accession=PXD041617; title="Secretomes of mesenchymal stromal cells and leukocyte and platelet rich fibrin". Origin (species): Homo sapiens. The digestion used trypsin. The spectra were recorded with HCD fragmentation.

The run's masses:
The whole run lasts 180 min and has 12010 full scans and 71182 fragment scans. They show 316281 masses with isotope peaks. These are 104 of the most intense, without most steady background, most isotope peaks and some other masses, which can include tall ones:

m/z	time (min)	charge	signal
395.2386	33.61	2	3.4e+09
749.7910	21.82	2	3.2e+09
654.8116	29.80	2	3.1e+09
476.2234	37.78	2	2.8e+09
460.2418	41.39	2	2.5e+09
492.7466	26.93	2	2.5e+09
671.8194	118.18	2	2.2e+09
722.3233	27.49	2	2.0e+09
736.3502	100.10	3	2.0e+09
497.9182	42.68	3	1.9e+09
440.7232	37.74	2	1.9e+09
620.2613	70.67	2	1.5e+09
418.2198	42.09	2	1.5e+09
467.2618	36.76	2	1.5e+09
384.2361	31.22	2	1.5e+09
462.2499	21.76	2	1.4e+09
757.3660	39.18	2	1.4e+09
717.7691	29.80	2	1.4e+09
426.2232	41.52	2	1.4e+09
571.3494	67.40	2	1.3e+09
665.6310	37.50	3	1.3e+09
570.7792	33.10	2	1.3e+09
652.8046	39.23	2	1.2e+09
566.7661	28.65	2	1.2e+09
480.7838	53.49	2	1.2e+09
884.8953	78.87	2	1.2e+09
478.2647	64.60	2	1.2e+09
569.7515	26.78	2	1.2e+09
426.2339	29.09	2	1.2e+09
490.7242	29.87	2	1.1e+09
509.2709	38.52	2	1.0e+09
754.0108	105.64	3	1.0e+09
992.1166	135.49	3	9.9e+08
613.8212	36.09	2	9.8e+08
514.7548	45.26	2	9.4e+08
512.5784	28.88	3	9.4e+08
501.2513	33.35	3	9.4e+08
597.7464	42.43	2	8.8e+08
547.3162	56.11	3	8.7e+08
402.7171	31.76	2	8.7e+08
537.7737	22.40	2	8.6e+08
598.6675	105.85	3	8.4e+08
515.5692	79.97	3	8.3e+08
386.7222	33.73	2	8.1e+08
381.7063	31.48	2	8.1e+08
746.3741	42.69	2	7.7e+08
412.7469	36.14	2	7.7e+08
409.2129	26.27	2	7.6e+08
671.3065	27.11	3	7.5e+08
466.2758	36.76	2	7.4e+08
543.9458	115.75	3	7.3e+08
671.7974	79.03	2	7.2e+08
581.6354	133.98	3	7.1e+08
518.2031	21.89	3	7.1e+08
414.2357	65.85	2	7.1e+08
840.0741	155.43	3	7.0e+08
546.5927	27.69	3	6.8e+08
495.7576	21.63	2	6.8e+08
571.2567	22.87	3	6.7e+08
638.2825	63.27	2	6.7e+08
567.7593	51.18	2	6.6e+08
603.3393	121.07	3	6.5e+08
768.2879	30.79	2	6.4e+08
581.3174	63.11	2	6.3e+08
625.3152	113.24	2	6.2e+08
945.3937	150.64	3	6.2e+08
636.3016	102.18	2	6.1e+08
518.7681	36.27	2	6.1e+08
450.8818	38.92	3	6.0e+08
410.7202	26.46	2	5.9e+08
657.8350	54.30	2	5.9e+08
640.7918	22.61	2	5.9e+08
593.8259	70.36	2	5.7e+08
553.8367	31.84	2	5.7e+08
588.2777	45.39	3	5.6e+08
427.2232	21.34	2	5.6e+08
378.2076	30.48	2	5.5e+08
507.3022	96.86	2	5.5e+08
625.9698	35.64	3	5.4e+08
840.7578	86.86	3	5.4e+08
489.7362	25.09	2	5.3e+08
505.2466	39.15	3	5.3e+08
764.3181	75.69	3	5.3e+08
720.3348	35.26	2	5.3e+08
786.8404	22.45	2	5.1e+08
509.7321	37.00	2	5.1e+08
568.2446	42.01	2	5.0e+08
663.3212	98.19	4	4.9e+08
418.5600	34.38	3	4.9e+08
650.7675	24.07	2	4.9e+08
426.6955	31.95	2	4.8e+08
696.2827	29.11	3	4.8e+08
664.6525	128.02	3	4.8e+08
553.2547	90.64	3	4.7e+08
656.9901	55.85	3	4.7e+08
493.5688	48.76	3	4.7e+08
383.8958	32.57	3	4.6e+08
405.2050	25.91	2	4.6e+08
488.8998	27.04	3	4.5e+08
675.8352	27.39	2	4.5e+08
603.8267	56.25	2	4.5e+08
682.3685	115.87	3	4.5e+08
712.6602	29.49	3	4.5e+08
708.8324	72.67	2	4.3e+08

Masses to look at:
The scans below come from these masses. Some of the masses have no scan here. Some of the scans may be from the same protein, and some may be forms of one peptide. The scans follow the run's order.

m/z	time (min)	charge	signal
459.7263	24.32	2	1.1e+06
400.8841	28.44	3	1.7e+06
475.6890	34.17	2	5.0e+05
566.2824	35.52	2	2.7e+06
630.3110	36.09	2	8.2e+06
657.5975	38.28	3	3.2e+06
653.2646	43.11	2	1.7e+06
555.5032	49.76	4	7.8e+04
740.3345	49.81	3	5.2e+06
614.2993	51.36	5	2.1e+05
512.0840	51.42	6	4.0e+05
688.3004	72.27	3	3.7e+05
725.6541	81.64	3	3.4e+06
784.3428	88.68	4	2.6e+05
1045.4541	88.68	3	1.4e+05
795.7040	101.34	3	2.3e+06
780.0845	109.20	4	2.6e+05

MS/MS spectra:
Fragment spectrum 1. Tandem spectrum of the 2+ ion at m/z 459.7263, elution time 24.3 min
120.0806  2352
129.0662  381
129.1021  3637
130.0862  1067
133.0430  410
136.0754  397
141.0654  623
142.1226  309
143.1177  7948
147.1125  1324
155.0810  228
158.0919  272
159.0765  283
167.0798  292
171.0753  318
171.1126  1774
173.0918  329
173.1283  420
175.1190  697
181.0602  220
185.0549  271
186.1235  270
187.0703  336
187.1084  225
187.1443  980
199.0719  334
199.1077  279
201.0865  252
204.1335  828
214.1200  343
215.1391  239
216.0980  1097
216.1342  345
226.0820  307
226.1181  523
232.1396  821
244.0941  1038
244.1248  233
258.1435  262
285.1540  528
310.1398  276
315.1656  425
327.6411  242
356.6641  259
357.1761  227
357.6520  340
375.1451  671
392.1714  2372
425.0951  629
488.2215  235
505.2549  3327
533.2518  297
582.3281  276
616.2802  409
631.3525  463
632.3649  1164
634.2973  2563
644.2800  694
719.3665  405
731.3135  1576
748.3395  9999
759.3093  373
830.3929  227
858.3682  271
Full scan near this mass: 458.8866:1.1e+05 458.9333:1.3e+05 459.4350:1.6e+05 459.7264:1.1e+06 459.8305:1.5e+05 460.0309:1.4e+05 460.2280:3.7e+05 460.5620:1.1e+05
Assignments:
- 175.12: y(1)+ +R
- 232.14: y(2)+ +G
- 392.17: y(3)+ +C[Carbamidomethyl]
- 505.25: y(4)+ +L
- 634.30: y(5)+ +E
- 748.34: y(6)+ +N
- 171.11: b(2)+ +AV
- 285.15: b(3)+ +N
- 158.09: y(1)-NH3+
- 375.15: y(3)-NH3+
- 616.28: y(5)-H2O+
- 731.31: y(6)-NH3+
- 143.12: a(2)+
- 186.12: internal VN-CO
- 214.12: internal VN
- 216.10: internal NE-CO
- 226.08: internal NE-H2O
- 244.09: internal NE
- 357.18: internal NEL
- 133.04: imm(C(cam))
ID: AVNELC[Carbamidomethyl]GR
ID confidence: 99%

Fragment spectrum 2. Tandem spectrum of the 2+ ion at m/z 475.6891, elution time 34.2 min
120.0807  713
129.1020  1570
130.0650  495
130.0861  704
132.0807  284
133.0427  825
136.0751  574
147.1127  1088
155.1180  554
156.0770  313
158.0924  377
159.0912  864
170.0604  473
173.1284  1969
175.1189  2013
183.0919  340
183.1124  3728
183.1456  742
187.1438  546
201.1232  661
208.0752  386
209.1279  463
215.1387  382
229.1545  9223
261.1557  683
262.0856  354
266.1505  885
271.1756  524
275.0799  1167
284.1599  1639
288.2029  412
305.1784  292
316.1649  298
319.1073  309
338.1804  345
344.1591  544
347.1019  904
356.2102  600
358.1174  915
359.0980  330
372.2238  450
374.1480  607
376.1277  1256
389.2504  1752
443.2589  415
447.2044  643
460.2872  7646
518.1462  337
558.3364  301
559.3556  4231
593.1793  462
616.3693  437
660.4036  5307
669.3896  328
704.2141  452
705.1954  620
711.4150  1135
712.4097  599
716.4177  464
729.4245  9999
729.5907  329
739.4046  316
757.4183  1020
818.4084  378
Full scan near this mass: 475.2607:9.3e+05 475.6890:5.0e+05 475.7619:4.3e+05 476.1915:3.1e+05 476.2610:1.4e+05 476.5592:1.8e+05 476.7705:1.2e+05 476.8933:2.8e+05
Assignments:
- 229.15: y(2)+ +PI
- 275.08: b(2)+ +C[Carbamidomethyl]N
- 376.13: b(3)+ +T
- 593.18: b(5)+ +C[Carbamidomethyl]G
- 358.12: b(3)-H2O+
- 359.10: b(3)-NH3+
- 518.15: b(4)-H2O+
- 704.21: b(6)-H2O+
- 705.20: b(6)-NH3+
- 133.04: a(1)+
ID: C[Carbamidomethyl]NTC[Carbamidomethyl]GEPI
ID confidence: 95%

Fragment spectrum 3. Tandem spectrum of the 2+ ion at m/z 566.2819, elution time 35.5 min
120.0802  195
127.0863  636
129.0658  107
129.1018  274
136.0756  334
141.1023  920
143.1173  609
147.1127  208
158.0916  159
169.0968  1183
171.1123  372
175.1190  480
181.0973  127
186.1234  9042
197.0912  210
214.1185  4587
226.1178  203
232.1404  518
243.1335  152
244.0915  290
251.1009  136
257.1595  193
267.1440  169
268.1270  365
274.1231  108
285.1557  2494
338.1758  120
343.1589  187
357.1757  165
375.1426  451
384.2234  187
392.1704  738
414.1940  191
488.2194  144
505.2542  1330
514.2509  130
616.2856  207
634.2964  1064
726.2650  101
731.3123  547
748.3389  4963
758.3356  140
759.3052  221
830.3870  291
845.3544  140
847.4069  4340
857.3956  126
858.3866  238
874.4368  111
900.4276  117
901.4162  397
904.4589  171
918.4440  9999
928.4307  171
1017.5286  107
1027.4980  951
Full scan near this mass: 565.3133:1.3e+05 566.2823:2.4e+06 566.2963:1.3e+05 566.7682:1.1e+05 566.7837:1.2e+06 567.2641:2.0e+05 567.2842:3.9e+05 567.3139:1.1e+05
Relative to scan 1, the neutral mass is about 213.11 Da heavier. Recurring here: that scan's y(1)+, y(2)+, y(3)+, y(4)+, y(5)+ and y(6)+. Moved by the same mass: that scan's b(2)+ to 384.22 (b(4)+ here).
Assignments:
- 175.12: y(1)+ +R
- 232.14: y(2)+ +G
- 392.17: y(3)+ +C[Carbamidomethyl]
- 505.25: y(4)+ +L
- 634.30: y(5)+ +E
- 748.34: y(6)+ +N
- 847.41: y(7)+ +V
- 918.44: y(8)+ +A
- 214.12: b(2)+ +NV
- 285.16: b(3)+ +A
- 384.22: b(4)+ +V
- 900.43: b(8)+
- 158.09: y(1)-NH3+
- 375.14: y(3)-NH3+
- 616.29: y(5)-H2O+
- 731.31: y(6)-NH3+
- 830.39: y(7)-NH3+
- 901.42: y(8)-NH3+
- 197.09: b(2)-NH3+
- 267.14: b(3)-H2O+
- 268.13: b(3)-NH3+
- 186.12: a(2)+
- 257.16: a(3)+
- 143.12: internal VA-CO
- 171.11: internal VA
- 243.13: internal EL
- 244.09: internal NE
- 274.12: internal LC[Carbamidomethyl]
- 343.16: internal VNE
- 357.18: internal NEL
ID: NVAVNELC[Carbamidomethyl]GR
ID confidence: 99%

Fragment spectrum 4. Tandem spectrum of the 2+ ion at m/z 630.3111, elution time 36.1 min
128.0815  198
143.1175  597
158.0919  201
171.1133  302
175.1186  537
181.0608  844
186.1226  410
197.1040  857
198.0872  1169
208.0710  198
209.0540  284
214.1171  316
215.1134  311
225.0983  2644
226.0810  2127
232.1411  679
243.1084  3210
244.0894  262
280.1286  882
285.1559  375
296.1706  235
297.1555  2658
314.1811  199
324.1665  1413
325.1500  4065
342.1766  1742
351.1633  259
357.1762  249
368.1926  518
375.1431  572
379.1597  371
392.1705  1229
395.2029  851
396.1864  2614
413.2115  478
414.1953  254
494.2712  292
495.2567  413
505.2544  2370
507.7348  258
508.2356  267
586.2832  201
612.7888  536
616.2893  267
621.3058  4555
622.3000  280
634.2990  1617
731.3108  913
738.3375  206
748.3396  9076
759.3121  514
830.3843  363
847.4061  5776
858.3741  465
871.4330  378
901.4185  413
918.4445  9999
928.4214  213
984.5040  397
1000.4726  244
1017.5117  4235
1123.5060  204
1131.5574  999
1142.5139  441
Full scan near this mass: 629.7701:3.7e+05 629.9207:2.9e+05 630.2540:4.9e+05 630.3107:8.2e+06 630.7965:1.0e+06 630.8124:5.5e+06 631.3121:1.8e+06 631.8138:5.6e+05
Against scan 3, the neutral mass is about 128.06 Da heavier. The peaks in common include scan 3's y(1)+, y(2)+, y(3)+, y(4)+, y(5)+, y(6)+, y(7)+ and y(8)+. Shifted by that mass: that scan's b(2)+ to 342.18 (b(3)+ here), b(3)+ to 413.21 (b(4)+ here).
Assignments:
- 175.12: y(1)+ +R
- 232.14: y(2)+ +G
- 392.17: y(3)+ +C[Carbamidomethyl]
- 505.25: y(4)+ +L
- 634.30: y(5)+ +E
- 748.34: y(6)+ +N
- 847.41: y(7)+ +V
- 918.44: y(8)+ +A
- 1017.51: y(9)+ +V
- 1131.56: y(10)+ +N
- 243.11: b(2)+ +QN
- 342.18: b(3)+ +V
- 413.21: b(4)+ +A
- 158.09: y(1)-NH3+
- 375.14: y(3)-NH3+
- 616.29: y(5)-H2O+
- 731.31: y(6)-NH3+
- 830.38: y(7)-NH3+
- 901.42: y(8)-NH3+
- 225.10: b(2)-H2O+
- 226.08: b(2)-NH3+
- 324.17: b(3)-H2O+
- 325.15: b(3)-NH3+
- 395.20: b(4)-H2O+
- 396.19: b(4)-NH3+
- 494.27: b(5)-H2O+
- 495.26: b(5)-NH3+
- 738.34: b(7)-NH3+
- 215.11: a(2)+
- 314.18: a(3)+
- 621.31: prec-H2O++
- 143.12: internal VA-CO
- 171.11: internal VA
- 186.12: internal NV-CO
- 214.12: internal NV
- 285.16: internal NVA
- 357.18: internal NEL
- 414.20: internal AVNE
ID: QNVAVNELC[Carbamidomethyl]GR
ID confidence: 99%

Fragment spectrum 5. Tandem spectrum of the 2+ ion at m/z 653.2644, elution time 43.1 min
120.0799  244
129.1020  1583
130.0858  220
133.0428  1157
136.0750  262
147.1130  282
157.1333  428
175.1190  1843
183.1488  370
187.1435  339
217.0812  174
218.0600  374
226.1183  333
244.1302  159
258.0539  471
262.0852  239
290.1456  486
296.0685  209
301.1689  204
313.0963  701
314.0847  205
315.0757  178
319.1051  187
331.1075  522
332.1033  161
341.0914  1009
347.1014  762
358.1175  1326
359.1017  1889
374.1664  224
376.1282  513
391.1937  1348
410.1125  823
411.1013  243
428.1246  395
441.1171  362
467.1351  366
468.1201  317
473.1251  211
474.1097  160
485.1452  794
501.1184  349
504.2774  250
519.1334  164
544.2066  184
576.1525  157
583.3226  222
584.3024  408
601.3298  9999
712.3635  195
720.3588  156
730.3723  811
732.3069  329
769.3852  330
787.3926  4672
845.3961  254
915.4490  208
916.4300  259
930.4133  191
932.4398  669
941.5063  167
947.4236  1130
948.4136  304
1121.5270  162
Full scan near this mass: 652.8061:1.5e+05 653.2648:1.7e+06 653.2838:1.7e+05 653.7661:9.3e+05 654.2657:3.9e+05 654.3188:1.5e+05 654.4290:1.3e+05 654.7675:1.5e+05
Assignments:
- 175.12: y(1)+ +R
- 290.15: y(2)+ +D
- 391.19: y(3)+ +T
- 504.28: y(4)+ +I
- 601.33: y(5)+ +P
- 301.17: y(5)++
- 730.37: y(6)+ +E
- 787.39: y(7)+ +G
- 947.42: y(8)+ +C[Carbamidomethyl]
- 258.05: b(2)+ +C[Carbamidomethyl]N[Ammonia-loss]
- 359.10: b(3)+ +T
- 519.13: b(4)+ +C[Carbamidomethyl]
- 576.15: b(5)+ +G
- 374.17: y(3)-NH3+
- 583.32: y(5)-H2O+
- 584.30: y(5)-NH3+
- 712.36: y(6)-H2O+
- 769.39: y(7)-H2O+
- 341.09: b(3)-H2O+
- 501.12: b(4)-H2O+
- 133.04: a(1)+
- 331.11: a(3)+
- 217.08: internal TD
- 218.06: internal C[Carbamidomethyl]G
- 262.09: internal TC[Carbamidomethyl]
- 319.11: internal TC[Carbamidomethyl]G
- 347.10: internal C[Carbamidomethyl]GE
ID: C[Carbamidomethyl]N[Ammonia-loss]TC[Carbamidomethyl]GEPITDR
ID confidence: 75%

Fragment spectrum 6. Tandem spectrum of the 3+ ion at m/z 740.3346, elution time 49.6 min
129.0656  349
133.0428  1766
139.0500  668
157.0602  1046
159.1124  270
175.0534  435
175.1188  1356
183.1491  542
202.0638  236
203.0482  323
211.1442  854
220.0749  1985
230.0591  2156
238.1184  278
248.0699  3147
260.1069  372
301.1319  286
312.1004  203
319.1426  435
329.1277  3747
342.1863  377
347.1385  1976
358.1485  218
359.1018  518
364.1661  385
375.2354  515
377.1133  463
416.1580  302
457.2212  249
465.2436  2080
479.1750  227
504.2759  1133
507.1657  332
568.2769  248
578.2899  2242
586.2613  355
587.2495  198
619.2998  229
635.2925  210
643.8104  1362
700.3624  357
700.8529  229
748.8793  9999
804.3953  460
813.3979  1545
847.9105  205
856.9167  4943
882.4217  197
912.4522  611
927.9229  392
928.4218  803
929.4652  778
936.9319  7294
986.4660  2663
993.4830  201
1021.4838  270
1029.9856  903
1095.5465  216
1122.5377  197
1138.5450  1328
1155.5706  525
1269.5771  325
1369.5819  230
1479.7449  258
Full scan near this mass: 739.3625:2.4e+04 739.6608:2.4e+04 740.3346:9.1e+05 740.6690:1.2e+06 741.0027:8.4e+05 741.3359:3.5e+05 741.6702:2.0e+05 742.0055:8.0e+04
Assignments:
- 175.12: y(1)+ +R
- 375.24: y(3)+ +TV
- 504.28: y(4)+ +E
- 619.30: y(5)+ +D
- 465.24: y(8)++ +PGR
- 1155.57: y(10)+ +PE
- 578.29: y(10)++
- 643.81: y(11)++ +M
- 748.88: y(13)++ +PI
- 813.40: y(14)++ +E
- 856.92: y(15)++ +S
- 936.93: y(16)++ +C[Carbamidomethyl]
- 986.47: y(17)++ +V
- 1029.99: y(18)++ +S
- 248.07: b(2)+ +C[Carbamidomethyl]S
- 347.14: b(3)+ +V
- 507.17: b(4)+ +C[Carbamidomethyl]
- 912.45: y(8)-NH3+
- 1138.55: y(10)-NH3+
- 1269.58: y(11)-NH3+
- 635.29: y(11)-NH3++
- 804.40: y(14)-H2O++
- 847.91: y(15)-H2O++
- 927.92: y(16)-H2O++
- 928.42: y(16)-NH3++
- 230.06: b(2)-H2O+
- 329.13: b(3)-H2O+
- 133.04: a(1)+
- 220.07: a(2)+
- 319.14: a(3)+
- 479.18: a(4)+
- 183.15: internal PI-CO
- 211.14: internal PI
- 260.11: internal VC[Carbamidomethyl]
- 342.19: internal PIM
- 359.10: internal C[Carbamidomethyl]SE-H2O
- 377.11: internal C[Carbamidomethyl]SE
- 568.28: internal PIMPE
ID: C[Carbamidomethyl]SVC[Carbamidomethyl]SEPIMPEPGRDETVR
ID confidence: 99%

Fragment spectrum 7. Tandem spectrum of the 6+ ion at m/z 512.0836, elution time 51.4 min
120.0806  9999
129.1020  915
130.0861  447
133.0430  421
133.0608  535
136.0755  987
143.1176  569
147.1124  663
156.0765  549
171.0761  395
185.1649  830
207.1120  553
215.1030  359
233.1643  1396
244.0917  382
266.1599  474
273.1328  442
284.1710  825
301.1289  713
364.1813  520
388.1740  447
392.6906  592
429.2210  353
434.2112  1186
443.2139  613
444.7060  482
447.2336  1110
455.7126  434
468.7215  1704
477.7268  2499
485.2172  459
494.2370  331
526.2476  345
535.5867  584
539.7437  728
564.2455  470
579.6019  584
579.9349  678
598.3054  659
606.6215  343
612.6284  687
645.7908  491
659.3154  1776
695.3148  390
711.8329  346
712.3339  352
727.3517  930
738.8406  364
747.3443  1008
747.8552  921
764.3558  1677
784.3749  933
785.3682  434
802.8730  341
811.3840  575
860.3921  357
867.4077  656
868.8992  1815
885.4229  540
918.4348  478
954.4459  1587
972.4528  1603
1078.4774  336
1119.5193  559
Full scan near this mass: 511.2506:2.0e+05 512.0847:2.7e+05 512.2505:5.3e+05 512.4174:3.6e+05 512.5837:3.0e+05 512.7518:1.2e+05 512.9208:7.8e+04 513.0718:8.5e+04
Assignments:
- 147.11: y(1)+ +K
- 284.17: y(2)+ +H
- 447.23: y(3)+ +Y
- 659.32: y(5)+ +PD
- 711.83: y(11)++
- 747.34: y(12)++ +A
- 811.38: y(13)++ +Q
- 868.90: y(14)++ +D
- 579.60: y(14)+++
- 918.43: y(15)++ +V
- 612.63: y(15)+++
- 388.17: b(3)+ +C[Carbamidomethyl]AR
- 598.31: b(5)+ +PL
- 727.35: b(6)+ +E
- 364.18: b(6)++
- 784.37: b(7)+ +G
- 392.69: b(7)++
- 885.42: b(8)+ +T
- 443.21: b(8)++
- 972.45: b(9)+ +S
- 1119.52: b(10)+ +F
- 129.10: y(1)-H2O+
- 130.09: y(1)-NH3+
- 266.16: y(2)-H2O+
- 429.22: y(3)-H2O+
- 738.84: y(12)-NH3++
- 802.87: y(13)-NH3++
- 860.39: y(14)-NH3++
- 867.41: b(8)-H2O+
- 434.21: b(8)-H2O++
- 954.45: b(9)-H2O+
- 477.73: b(9)-H2O++
- 133.04: a(1)+
- 215.10: internal VD
- 244.09: internal DQ
- 273.13: internal YH-CO
- 301.13: internal YH
- 120.08: imm(F)
- 136.08: imm(Y)
- 579.93: y(14)+++ isotope
- 712.33: y(11)++ isotope
ID: C[Carbamidomethyl]ARPLEGTSFIVDQANRPHC[Carbamidomethyl]VPDYHK
ID confidence: 99%

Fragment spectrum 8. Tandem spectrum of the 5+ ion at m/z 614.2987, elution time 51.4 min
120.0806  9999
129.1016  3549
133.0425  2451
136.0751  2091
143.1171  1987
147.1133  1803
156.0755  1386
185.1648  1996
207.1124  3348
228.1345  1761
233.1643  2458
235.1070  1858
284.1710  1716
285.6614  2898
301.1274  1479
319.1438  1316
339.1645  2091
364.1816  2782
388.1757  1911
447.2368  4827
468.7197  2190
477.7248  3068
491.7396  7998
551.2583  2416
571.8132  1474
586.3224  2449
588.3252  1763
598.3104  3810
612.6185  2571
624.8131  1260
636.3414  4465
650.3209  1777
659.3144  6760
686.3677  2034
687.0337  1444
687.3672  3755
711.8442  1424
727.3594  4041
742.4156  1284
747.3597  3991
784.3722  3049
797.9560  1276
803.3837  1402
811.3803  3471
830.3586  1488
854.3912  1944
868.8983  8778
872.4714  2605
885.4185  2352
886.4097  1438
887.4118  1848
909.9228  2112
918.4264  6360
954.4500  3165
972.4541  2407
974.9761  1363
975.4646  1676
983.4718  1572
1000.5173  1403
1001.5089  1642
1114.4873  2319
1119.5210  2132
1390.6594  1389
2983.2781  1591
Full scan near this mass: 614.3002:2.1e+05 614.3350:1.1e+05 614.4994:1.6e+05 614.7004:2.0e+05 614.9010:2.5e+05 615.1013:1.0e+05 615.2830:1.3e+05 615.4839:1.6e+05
The same neutral mass as scan 7, in a different charge state and at about the same time. Recurring here: that scan's y(2)+, y(3)+, y(5)+, y(11)++, y(12)++, y(13)++, y(14)++ and y(15)+++.
Assignments:
- 147.11: y(1)+ +K
- 284.17: y(2)+ +H
- 447.24: y(3)+ +Y
- 659.31: y(5)+ +PD
- 918.43: y(7)+ +C[Carbamidomethyl]V
- 711.84: y(11)++
- 747.36: y(12)++ +A
- 811.38: y(13)++ +Q
- 868.90: y(14)++ +D
- 612.62: y(15)+++ +V
- 974.98: y(16)++ +I
- 650.32: y(16)+++
- 388.18: b(3)+ +C[Carbamidomethyl]AR
- 598.31: b(5)+ +PL
- 727.36: b(6)+ +E
- 364.18: b(6)++
- 784.37: b(7)+ +G
- 885.42: b(8)+ +T
- 972.45: b(9)+ +S
- 1119.52: b(10)+ +F
- 129.10: y(1)-H2O+
- 909.92: y(15)-NH3++
- 954.45: b(9)-H2O+
- 477.72: b(9)-H2O++
- 551.26: b(10)-H2O++
- 133.04: a(1)+
- 207.11: internal SF-CO
- 235.11: internal SF
- 301.13: internal YH
- 120.08: imm(F)
- 136.08: imm(Y)
ID: C[Carbamidomethyl]ARPLEGTSFIVDQANRPHC[Carbamidomethyl]VPDYHK
ID confidence: 99%

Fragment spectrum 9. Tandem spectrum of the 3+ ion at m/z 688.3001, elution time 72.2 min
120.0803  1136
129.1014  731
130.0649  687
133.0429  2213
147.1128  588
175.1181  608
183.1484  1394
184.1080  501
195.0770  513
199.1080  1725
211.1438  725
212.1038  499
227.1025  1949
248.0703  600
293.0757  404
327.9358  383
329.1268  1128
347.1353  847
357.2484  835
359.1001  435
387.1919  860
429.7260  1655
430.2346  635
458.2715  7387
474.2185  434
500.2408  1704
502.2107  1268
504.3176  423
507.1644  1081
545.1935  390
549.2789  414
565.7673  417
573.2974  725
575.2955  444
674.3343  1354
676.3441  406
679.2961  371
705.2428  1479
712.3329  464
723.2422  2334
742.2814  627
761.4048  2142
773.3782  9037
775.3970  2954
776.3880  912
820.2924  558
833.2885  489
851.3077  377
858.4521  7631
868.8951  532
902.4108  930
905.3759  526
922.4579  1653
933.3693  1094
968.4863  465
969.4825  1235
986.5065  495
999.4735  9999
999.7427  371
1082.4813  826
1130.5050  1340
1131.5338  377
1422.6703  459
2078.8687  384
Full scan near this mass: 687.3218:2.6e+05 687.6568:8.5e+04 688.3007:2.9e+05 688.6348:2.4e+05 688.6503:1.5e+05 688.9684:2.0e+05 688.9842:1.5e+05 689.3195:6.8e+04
Against scan 6, this peptide measures about 156.10 Da lighter. The peaks in common include scan 6's b(2)+, b(3)+ and b(4)+. Moved by the same mass, divided by the ion's charge: that scan's y(8)++ to 387.19 (y(7)++ here), y(10)+ to 999.47 (y(9)+ here), y(10)++ to 500.24 (y(9)++ here), y(11)++ to 565.77 (y(10)++ here).
Assignments:
- 773.38: y(7)+
- 387.19: y(7)++
- 902.41: y(8)+ +E
- 999.47: y(9)+ +P
- 500.24: y(9)++
- 1130.51: y(10)+ +M
- 565.77: y(10)++
- 248.07: b(2)+ +C[Carbamidomethyl]S
- 347.14: b(3)+ +V
- 507.16: b(4)+ +C[Carbamidomethyl]
- 723.24: b(6)+ +SE
- 820.29: b(7)+ +P
- 933.37: b(8)+ +I
- 329.13: b(3)-H2O+
- 705.24: b(6)-H2O+
- 133.04: a(1)+
- 183.15: internal PI-CO
- 199.11: internal EP-CO
- 211.14: internal PI
- 227.10: internal EP
ID: C[Carbamidomethyl]SVC[Carbamidomethyl]SEPIMPEPGRDETV
ID confidence: 99%

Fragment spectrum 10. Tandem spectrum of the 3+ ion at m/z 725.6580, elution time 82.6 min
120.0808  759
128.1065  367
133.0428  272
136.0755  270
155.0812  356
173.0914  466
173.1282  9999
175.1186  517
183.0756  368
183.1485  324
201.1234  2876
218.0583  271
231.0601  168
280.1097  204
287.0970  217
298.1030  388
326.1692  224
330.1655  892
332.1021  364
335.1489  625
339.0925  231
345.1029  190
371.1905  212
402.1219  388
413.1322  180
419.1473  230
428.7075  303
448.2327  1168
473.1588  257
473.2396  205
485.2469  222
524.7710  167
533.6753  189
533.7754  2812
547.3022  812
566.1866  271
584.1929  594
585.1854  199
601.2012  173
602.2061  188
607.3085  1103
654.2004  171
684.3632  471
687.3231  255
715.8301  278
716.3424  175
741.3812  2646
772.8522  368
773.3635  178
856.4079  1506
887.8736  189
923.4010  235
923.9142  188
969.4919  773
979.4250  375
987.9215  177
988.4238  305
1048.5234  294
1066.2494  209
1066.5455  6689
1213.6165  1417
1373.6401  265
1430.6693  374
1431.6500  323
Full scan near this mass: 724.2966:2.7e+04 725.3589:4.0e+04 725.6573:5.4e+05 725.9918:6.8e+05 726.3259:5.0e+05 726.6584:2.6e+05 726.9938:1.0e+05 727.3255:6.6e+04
Assignments:
- 175.12: y(1)+ +R
- 335.15: y(2)+ +C[Carbamidomethyl]
- 448.23: y(3)+ +L
- 547.30: y(4)+ +V
- 684.36: y(5)+ +H
- 741.38: y(6)+ +G
- 371.19: y(6)++
- 856.41: y(7)+ +D
- 428.71: y(7)++
- 969.49: y(8)+ +L
- 485.25: y(8)++
- 1066.55: y(9)+ +P
- 533.78: y(9)++
- 1213.62: y(10)+ +F
- 607.31: y(10)++
- 1373.64: y(11)+ +C[Carbamidomethyl]
- 687.32: y(11)++
- 1430.67: y(12)+ +G
- 715.83: y(12)++
- 772.85: y(13)++ +N
- 887.87: y(15)++ +DD
- 923.40: y(16)++ +A
- 987.92: y(17)++ +E
- 201.12: b(2)+ +SI
- 330.17: b(3)+ +E
- 1048.52: y(9)-H2O+
- 524.77: y(9)-H2O++
- 173.13: a(2)+
- 218.06: internal GC[Carbamidomethyl]
- 231.06: internal DD
- 287.10: internal DNG
- 326.17: internal PLD
- 332.10: internal NGC[Carbamidomethyl]
- 345.10: internal DDN
- 402.12: internal DDNG
- 473.24: internal FPLD
- 120.08: imm(F)
- 133.04: imm(C(cam))
- 988.42: y(17)++ isotope
ID: SIEADDNGC[Carbamidomethyl]FPLDGHVLC[Carbamidomethyl]R
ID confidence: 99%

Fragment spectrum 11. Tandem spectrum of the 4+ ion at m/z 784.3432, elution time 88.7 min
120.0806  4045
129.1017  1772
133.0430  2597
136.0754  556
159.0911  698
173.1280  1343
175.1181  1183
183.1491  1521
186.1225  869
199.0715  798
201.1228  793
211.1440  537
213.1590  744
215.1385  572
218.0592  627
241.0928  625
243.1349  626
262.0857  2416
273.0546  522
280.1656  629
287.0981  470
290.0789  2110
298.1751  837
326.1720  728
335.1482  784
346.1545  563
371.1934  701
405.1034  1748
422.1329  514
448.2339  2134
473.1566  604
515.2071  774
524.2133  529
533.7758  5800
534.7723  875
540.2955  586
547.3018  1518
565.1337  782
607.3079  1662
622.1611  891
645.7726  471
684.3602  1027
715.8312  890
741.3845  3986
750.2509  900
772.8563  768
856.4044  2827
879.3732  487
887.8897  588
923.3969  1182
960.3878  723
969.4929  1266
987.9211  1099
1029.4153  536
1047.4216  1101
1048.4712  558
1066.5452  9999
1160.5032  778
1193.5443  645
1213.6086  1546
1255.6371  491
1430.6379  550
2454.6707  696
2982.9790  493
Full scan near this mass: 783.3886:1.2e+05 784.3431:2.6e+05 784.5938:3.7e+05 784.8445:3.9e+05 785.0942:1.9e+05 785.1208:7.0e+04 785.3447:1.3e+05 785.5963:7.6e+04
Compared with scan 10, this peptide measures about 959.39 Da heavier. The peaks in common include that scan's y(9)++, y(10)+, y(10)++, y(12)++, y(13)++, y(15)++, y(16)++ and y(17)++. Moved by the same mass: scan 10's b(2)+ to 1160.50 (b(10)+ here).
Assignments:
- 175.12: y(1)+ +R
- 335.15: y(2)+ +C[Carbamidomethyl]
- 448.23: y(3)+ +L
- 547.30: y(4)+ +V
- 684.36: y(5)+ +H
- 741.38: y(6)+ +G
- 371.19: y(6)++
- 856.40: y(7)+ +D
- 969.49: y(8)+ +L
- 1066.55: y(9)+ +P
- 533.78: y(9)++
- 1213.61: y(10)+ +F
- 607.31: y(10)++
- 715.83: y(12)++ +GC[Carbamidomethyl]
- 772.86: y(13)++ +N
- 887.89: y(15)++ +DD
- 923.40: y(16)++ +A
- 987.92: y(17)++ +E
- 290.08: b(2)+ +C[Carbamidomethyl]E
- 405.10: b(3)+ +D
- 565.13: b(4)+ +C[Carbamidomethyl]
- 622.16: b(5)+ +G
- 750.25: b(6)+ +K
- 960.39: b(8)+ +PL
- 1047.42: b(9)+ +S
- 524.21: b(9)++
- 1160.50: b(10)+ +I
- 879.37: y(15)-NH3++
- 1029.42: b(9)-H2O+
- 515.21: b(9)-H2O++
- 133.04: a(1)+
- 262.09: a(2)+
- 173.13: internal LS-CO
- 183.15: internal PL-CO
- 186.12: internal GK
- 201.12: internal LS
- 211.14: internal PL
- 213.16: internal VL
- 215.14: internal IE-CO
- 218.06: internal C[Carbamidomethyl]G
- 243.13: internal IE
- 280.17: internal PLS-H2O
- 287.10: internal DNG
- 298.18: internal PLS
- 326.17: internal PLD
- 346.15: internal C[Carbamidomethyl]GK
- 120.08: imm(F)
ID: C[Carbamidomethyl]EDC[Carbamidomethyl]GKPLSIEADDNGC[Carbamidomethyl]FPLDGHVLC[Carbamidomethyl]R
ID confidence: 99%

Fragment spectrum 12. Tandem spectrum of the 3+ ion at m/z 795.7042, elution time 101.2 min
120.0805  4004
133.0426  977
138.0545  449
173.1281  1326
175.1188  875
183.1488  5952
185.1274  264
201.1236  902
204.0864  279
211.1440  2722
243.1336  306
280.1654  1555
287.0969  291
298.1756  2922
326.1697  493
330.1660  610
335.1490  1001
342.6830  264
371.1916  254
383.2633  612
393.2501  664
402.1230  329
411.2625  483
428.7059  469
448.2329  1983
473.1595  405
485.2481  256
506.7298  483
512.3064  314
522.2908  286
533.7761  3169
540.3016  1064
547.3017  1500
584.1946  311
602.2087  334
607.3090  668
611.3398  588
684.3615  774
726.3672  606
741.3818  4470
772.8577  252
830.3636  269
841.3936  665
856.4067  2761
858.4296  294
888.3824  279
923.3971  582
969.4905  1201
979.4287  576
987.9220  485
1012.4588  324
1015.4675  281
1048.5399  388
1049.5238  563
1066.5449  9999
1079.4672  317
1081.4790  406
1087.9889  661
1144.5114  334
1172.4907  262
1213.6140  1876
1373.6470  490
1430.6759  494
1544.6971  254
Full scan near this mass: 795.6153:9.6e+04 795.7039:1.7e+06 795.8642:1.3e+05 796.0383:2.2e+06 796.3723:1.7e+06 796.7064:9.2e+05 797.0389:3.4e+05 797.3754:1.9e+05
Relative to scan 10, this peptide measures about 210.14 Da heavier. The peaks in common include that scan's y(9)++, y(10)+, y(10)++, y(11)+, y(12)+, y(13)++, y(16)++ and y(17)++. Shifted by that mass: that scan's b(2)+ to 411.26 (b(4)+ here), b(3)+ to 540.30 (b(5)+ here).
Assignments:
- 175.12: y(1)+ +R
- 335.15: y(2)+ +C[Carbamidomethyl]
- 448.23: y(3)+ +L
- 547.30: y(4)+ +V
- 684.36: y(5)+ +H
- 342.68: y(5)++
- 741.38: y(6)+ +G
- 371.19: y(6)++
- 856.41: y(7)+ +D
- 428.71: y(7)++
- 969.49: y(8)+ +L
- 485.25: y(8)++
- 1066.54: y(9)+ +P
- 533.78: y(9)++
- 1213.61: y(10)+ +F
- 607.31: y(10)++
- 1373.65: y(11)+ +C[Carbamidomethyl]
- 1430.68: y(12)+ +G
- 1544.70: y(13)+ +N
- 772.86: y(13)++
- 830.36: y(14)++ +D
- 923.40: y(16)++ +AD
- 987.92: y(17)++ +E
- 1087.99: y(19)++ +SI
- 1144.51: y(20)++ +L
- 211.14: b(2)+ +PL
- 298.18: b(3)+ +S
- 411.26: b(4)+ +I
- 540.30: b(5)+ +E
- 611.34: b(6)+ +A
- 726.37: b(7)+ +D
- 841.39: b(8)+ +D
- 1012.46: b(10)+ +NG
- 1172.49: b(11)+ +C[Carbamidomethyl]
- 1048.54: y(9)-H2O+
- 1049.52: y(9)-NH3+
- 1079.47: y(19)-NH3++
- 280.17: b(3)-H2O+
- 393.25: b(4)-H2O+
- 522.29: b(5)-H2O+
- 183.15: a(2)+
- 383.26: a(4)+
- 512.31: a(5)+
- 173.13: internal LS-CO
- 201.12: internal LS
- 243.13: internal IE
- 287.10: internal DNG
- 326.17: internal PLD
- 330.17: internal SIE
- 402.12: internal DDNG
- 120.08: imm(F)
- 133.04: imm(C(cam))
ID: PLSIEADDNGC[Carbamidomethyl]FPLDGHVLC[Carbamidomethyl]R
ID confidence: 99%

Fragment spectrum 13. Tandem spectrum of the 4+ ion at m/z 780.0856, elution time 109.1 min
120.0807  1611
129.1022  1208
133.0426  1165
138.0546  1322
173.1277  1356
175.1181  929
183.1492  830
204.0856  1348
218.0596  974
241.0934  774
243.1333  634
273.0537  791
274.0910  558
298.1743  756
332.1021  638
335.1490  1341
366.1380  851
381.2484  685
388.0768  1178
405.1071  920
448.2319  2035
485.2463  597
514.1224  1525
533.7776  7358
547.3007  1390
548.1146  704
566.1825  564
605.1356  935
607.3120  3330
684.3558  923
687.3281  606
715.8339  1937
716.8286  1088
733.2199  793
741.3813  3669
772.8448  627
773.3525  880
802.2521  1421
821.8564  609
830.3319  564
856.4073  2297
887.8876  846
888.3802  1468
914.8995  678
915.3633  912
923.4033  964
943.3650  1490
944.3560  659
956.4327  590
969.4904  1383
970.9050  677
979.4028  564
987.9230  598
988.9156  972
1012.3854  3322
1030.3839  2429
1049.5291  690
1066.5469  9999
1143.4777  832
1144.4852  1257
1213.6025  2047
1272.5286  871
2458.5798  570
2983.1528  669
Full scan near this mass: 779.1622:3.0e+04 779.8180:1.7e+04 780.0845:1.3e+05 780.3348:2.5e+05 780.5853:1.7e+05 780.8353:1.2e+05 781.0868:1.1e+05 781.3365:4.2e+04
Compared with scan 11, the neutral mass is about 17.03 Da lighter. The peaks in common include that scan's y(9)++, y(10)+, y(10)++, y(12)++, y(13)++, y(15)++, y(16)++ and y(17)++. Moved by the same mass: scan 11's b(2)+ to 273.05, b(3)+ to 388.08, b(4)+ to 548.11, b(5)+ to 605.14, b(6)+ to 733.22.
Assignments:
- 175.12: y(1)+ +R
- 335.15: y(2)+ +C[Carbamidomethyl]
- 448.23: y(3)+ +L
- 547.30: y(4)+ +V
- 684.36: y(5)+ +H
- 741.38: y(6)+ +G
- 856.41: y(7)+ +D
- 969.49: y(8)+ +L
- 485.25: y(8)++
- 1066.55: y(9)+ +P
- 533.78: y(9)++
- 1213.60: y(10)+ +F
- 607.31: y(10)++
- 687.33: y(11)++ +C[Carbamidomethyl]
- 715.83: y(12)++ +G
- 772.84: y(13)++ +N
- 887.89: y(15)++ +DD
- 923.40: y(16)++ +A
- 987.92: y(17)++ +E
- 273.05: b(2)+ +C[Pyro-carbamidomethyl]E
- 388.08: b(3)+ +D
- 548.11: b(4)+ +C[Carbamidomethyl]
- 605.14: b(5)+ +G
- 733.22: b(6)+ +K
- 943.37: b(8)+ +PL
- 1030.38: b(9)+ +S
- 1143.48: b(10)+ +I
- 1272.53: b(11)+ +E
- 1049.53: y(9)-NH3+
- 821.86: y(14)-NH3++
- 914.90: y(16)-NH3++
- 979.40: y(17)-NH3++
- 1012.39: b(9)-H2O+
- 944.36: b(17)-NH3++
- 915.36: a(8)+
- 218.06: internal C[Carbamidomethyl]G
- 243.13: internal IE
- 298.17: internal PLS
- 332.10: internal NGC[Carbamidomethyl]
- 405.11: internal EDC[Carbamidomethyl]
- 120.08: imm(F)
- 133.04: imm(C(cam))
- 773.35: y(13)++ isotope
ID: C[Pyro-carbamidomethyl]EDC[Carbamidomethyl]GKPLSIEADDNGC[Carbamidomethyl]FPLDGHVLC[Carbamidomethyl]R
ID confidence: 75%

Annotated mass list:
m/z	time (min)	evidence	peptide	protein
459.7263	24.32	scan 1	AVNELC[Carbamidomethyl]GR	ZYX
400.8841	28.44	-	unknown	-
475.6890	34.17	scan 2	C[Carbamidomethyl]NTC[Carbamidomethyl]GEPI	ZYX
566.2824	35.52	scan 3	NVAVNELC[Carbamidomethyl]GR	ZYX
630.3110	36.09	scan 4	QNVAVNELC[Carbamidomethyl]GR	ZYX
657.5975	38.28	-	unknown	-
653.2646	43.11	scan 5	C[Carbamidomethyl]N[Ammonia-loss]TC[Carbamidomethyl]GEPITDR (uncertain)	ZYX, if the peptide is right
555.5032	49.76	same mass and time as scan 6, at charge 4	C[Carbamidomethyl]SVC[Carbamidomethyl]SEPIMPEPGRDETVR	ZYX
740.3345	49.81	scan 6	C[Carbamidomethyl]SVC[Carbamidomethyl]SEPIMPEPGRDETVR	ZYX
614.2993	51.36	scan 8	C[Carbamidomethyl]ARPLEGTSFIVDQANRPHC[Carbamidomethyl]VPDYHK	ZYX
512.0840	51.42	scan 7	C[Carbamidomethyl]ARPLEGTSFIVDQANRPHC[Carbamidomethyl]VPDYHK	ZYX
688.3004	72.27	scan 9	C[Carbamidomethyl]SVC[Carbamidomethyl]SEPIMPEPGRDETV	ZYX
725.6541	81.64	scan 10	SIEADDNGC[Carbamidomethyl]FPLDGHVLC[Carbamidomethyl]R	ZYX
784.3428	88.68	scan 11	C[Carbamidomethyl]EDC[Carbamidomethyl]GKPLSIEADDNGC[Carbamidomethyl]FPLDGHVLC[Carbamidomethyl]R	ZYX
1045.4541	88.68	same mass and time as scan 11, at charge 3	C[Carbamidomethyl]EDC[Carbamidomethyl]GKPLSIEADDNGC[Carbamidomethyl]FPLDGHVLC[Carbamidomethyl]R	ZYX
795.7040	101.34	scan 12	PLSIEADDNGC[Carbamidomethyl]FPLDGHVLC[Carbamidomethyl]R	ZYX
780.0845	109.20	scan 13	C[Pyro-carbamidomethyl]EDC[Carbamidomethyl]GKPLSIEADDNGC[Carbamidomethyl]FPLDGHVLC[Carbamidomethyl]R (uncertain)	ZYX, if the peptide is right

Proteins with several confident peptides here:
- Scans 1, 2, 3, 4, 6, 7, 8, 9, 10, 11 and 12: 10 peptides of Zyxin (ZYX, Q15942). These scans cover residues 376-386, 444-451, 473-498, 504-522 and 537-563 of its 572 residues. Scans 5 and 13 may belong here too.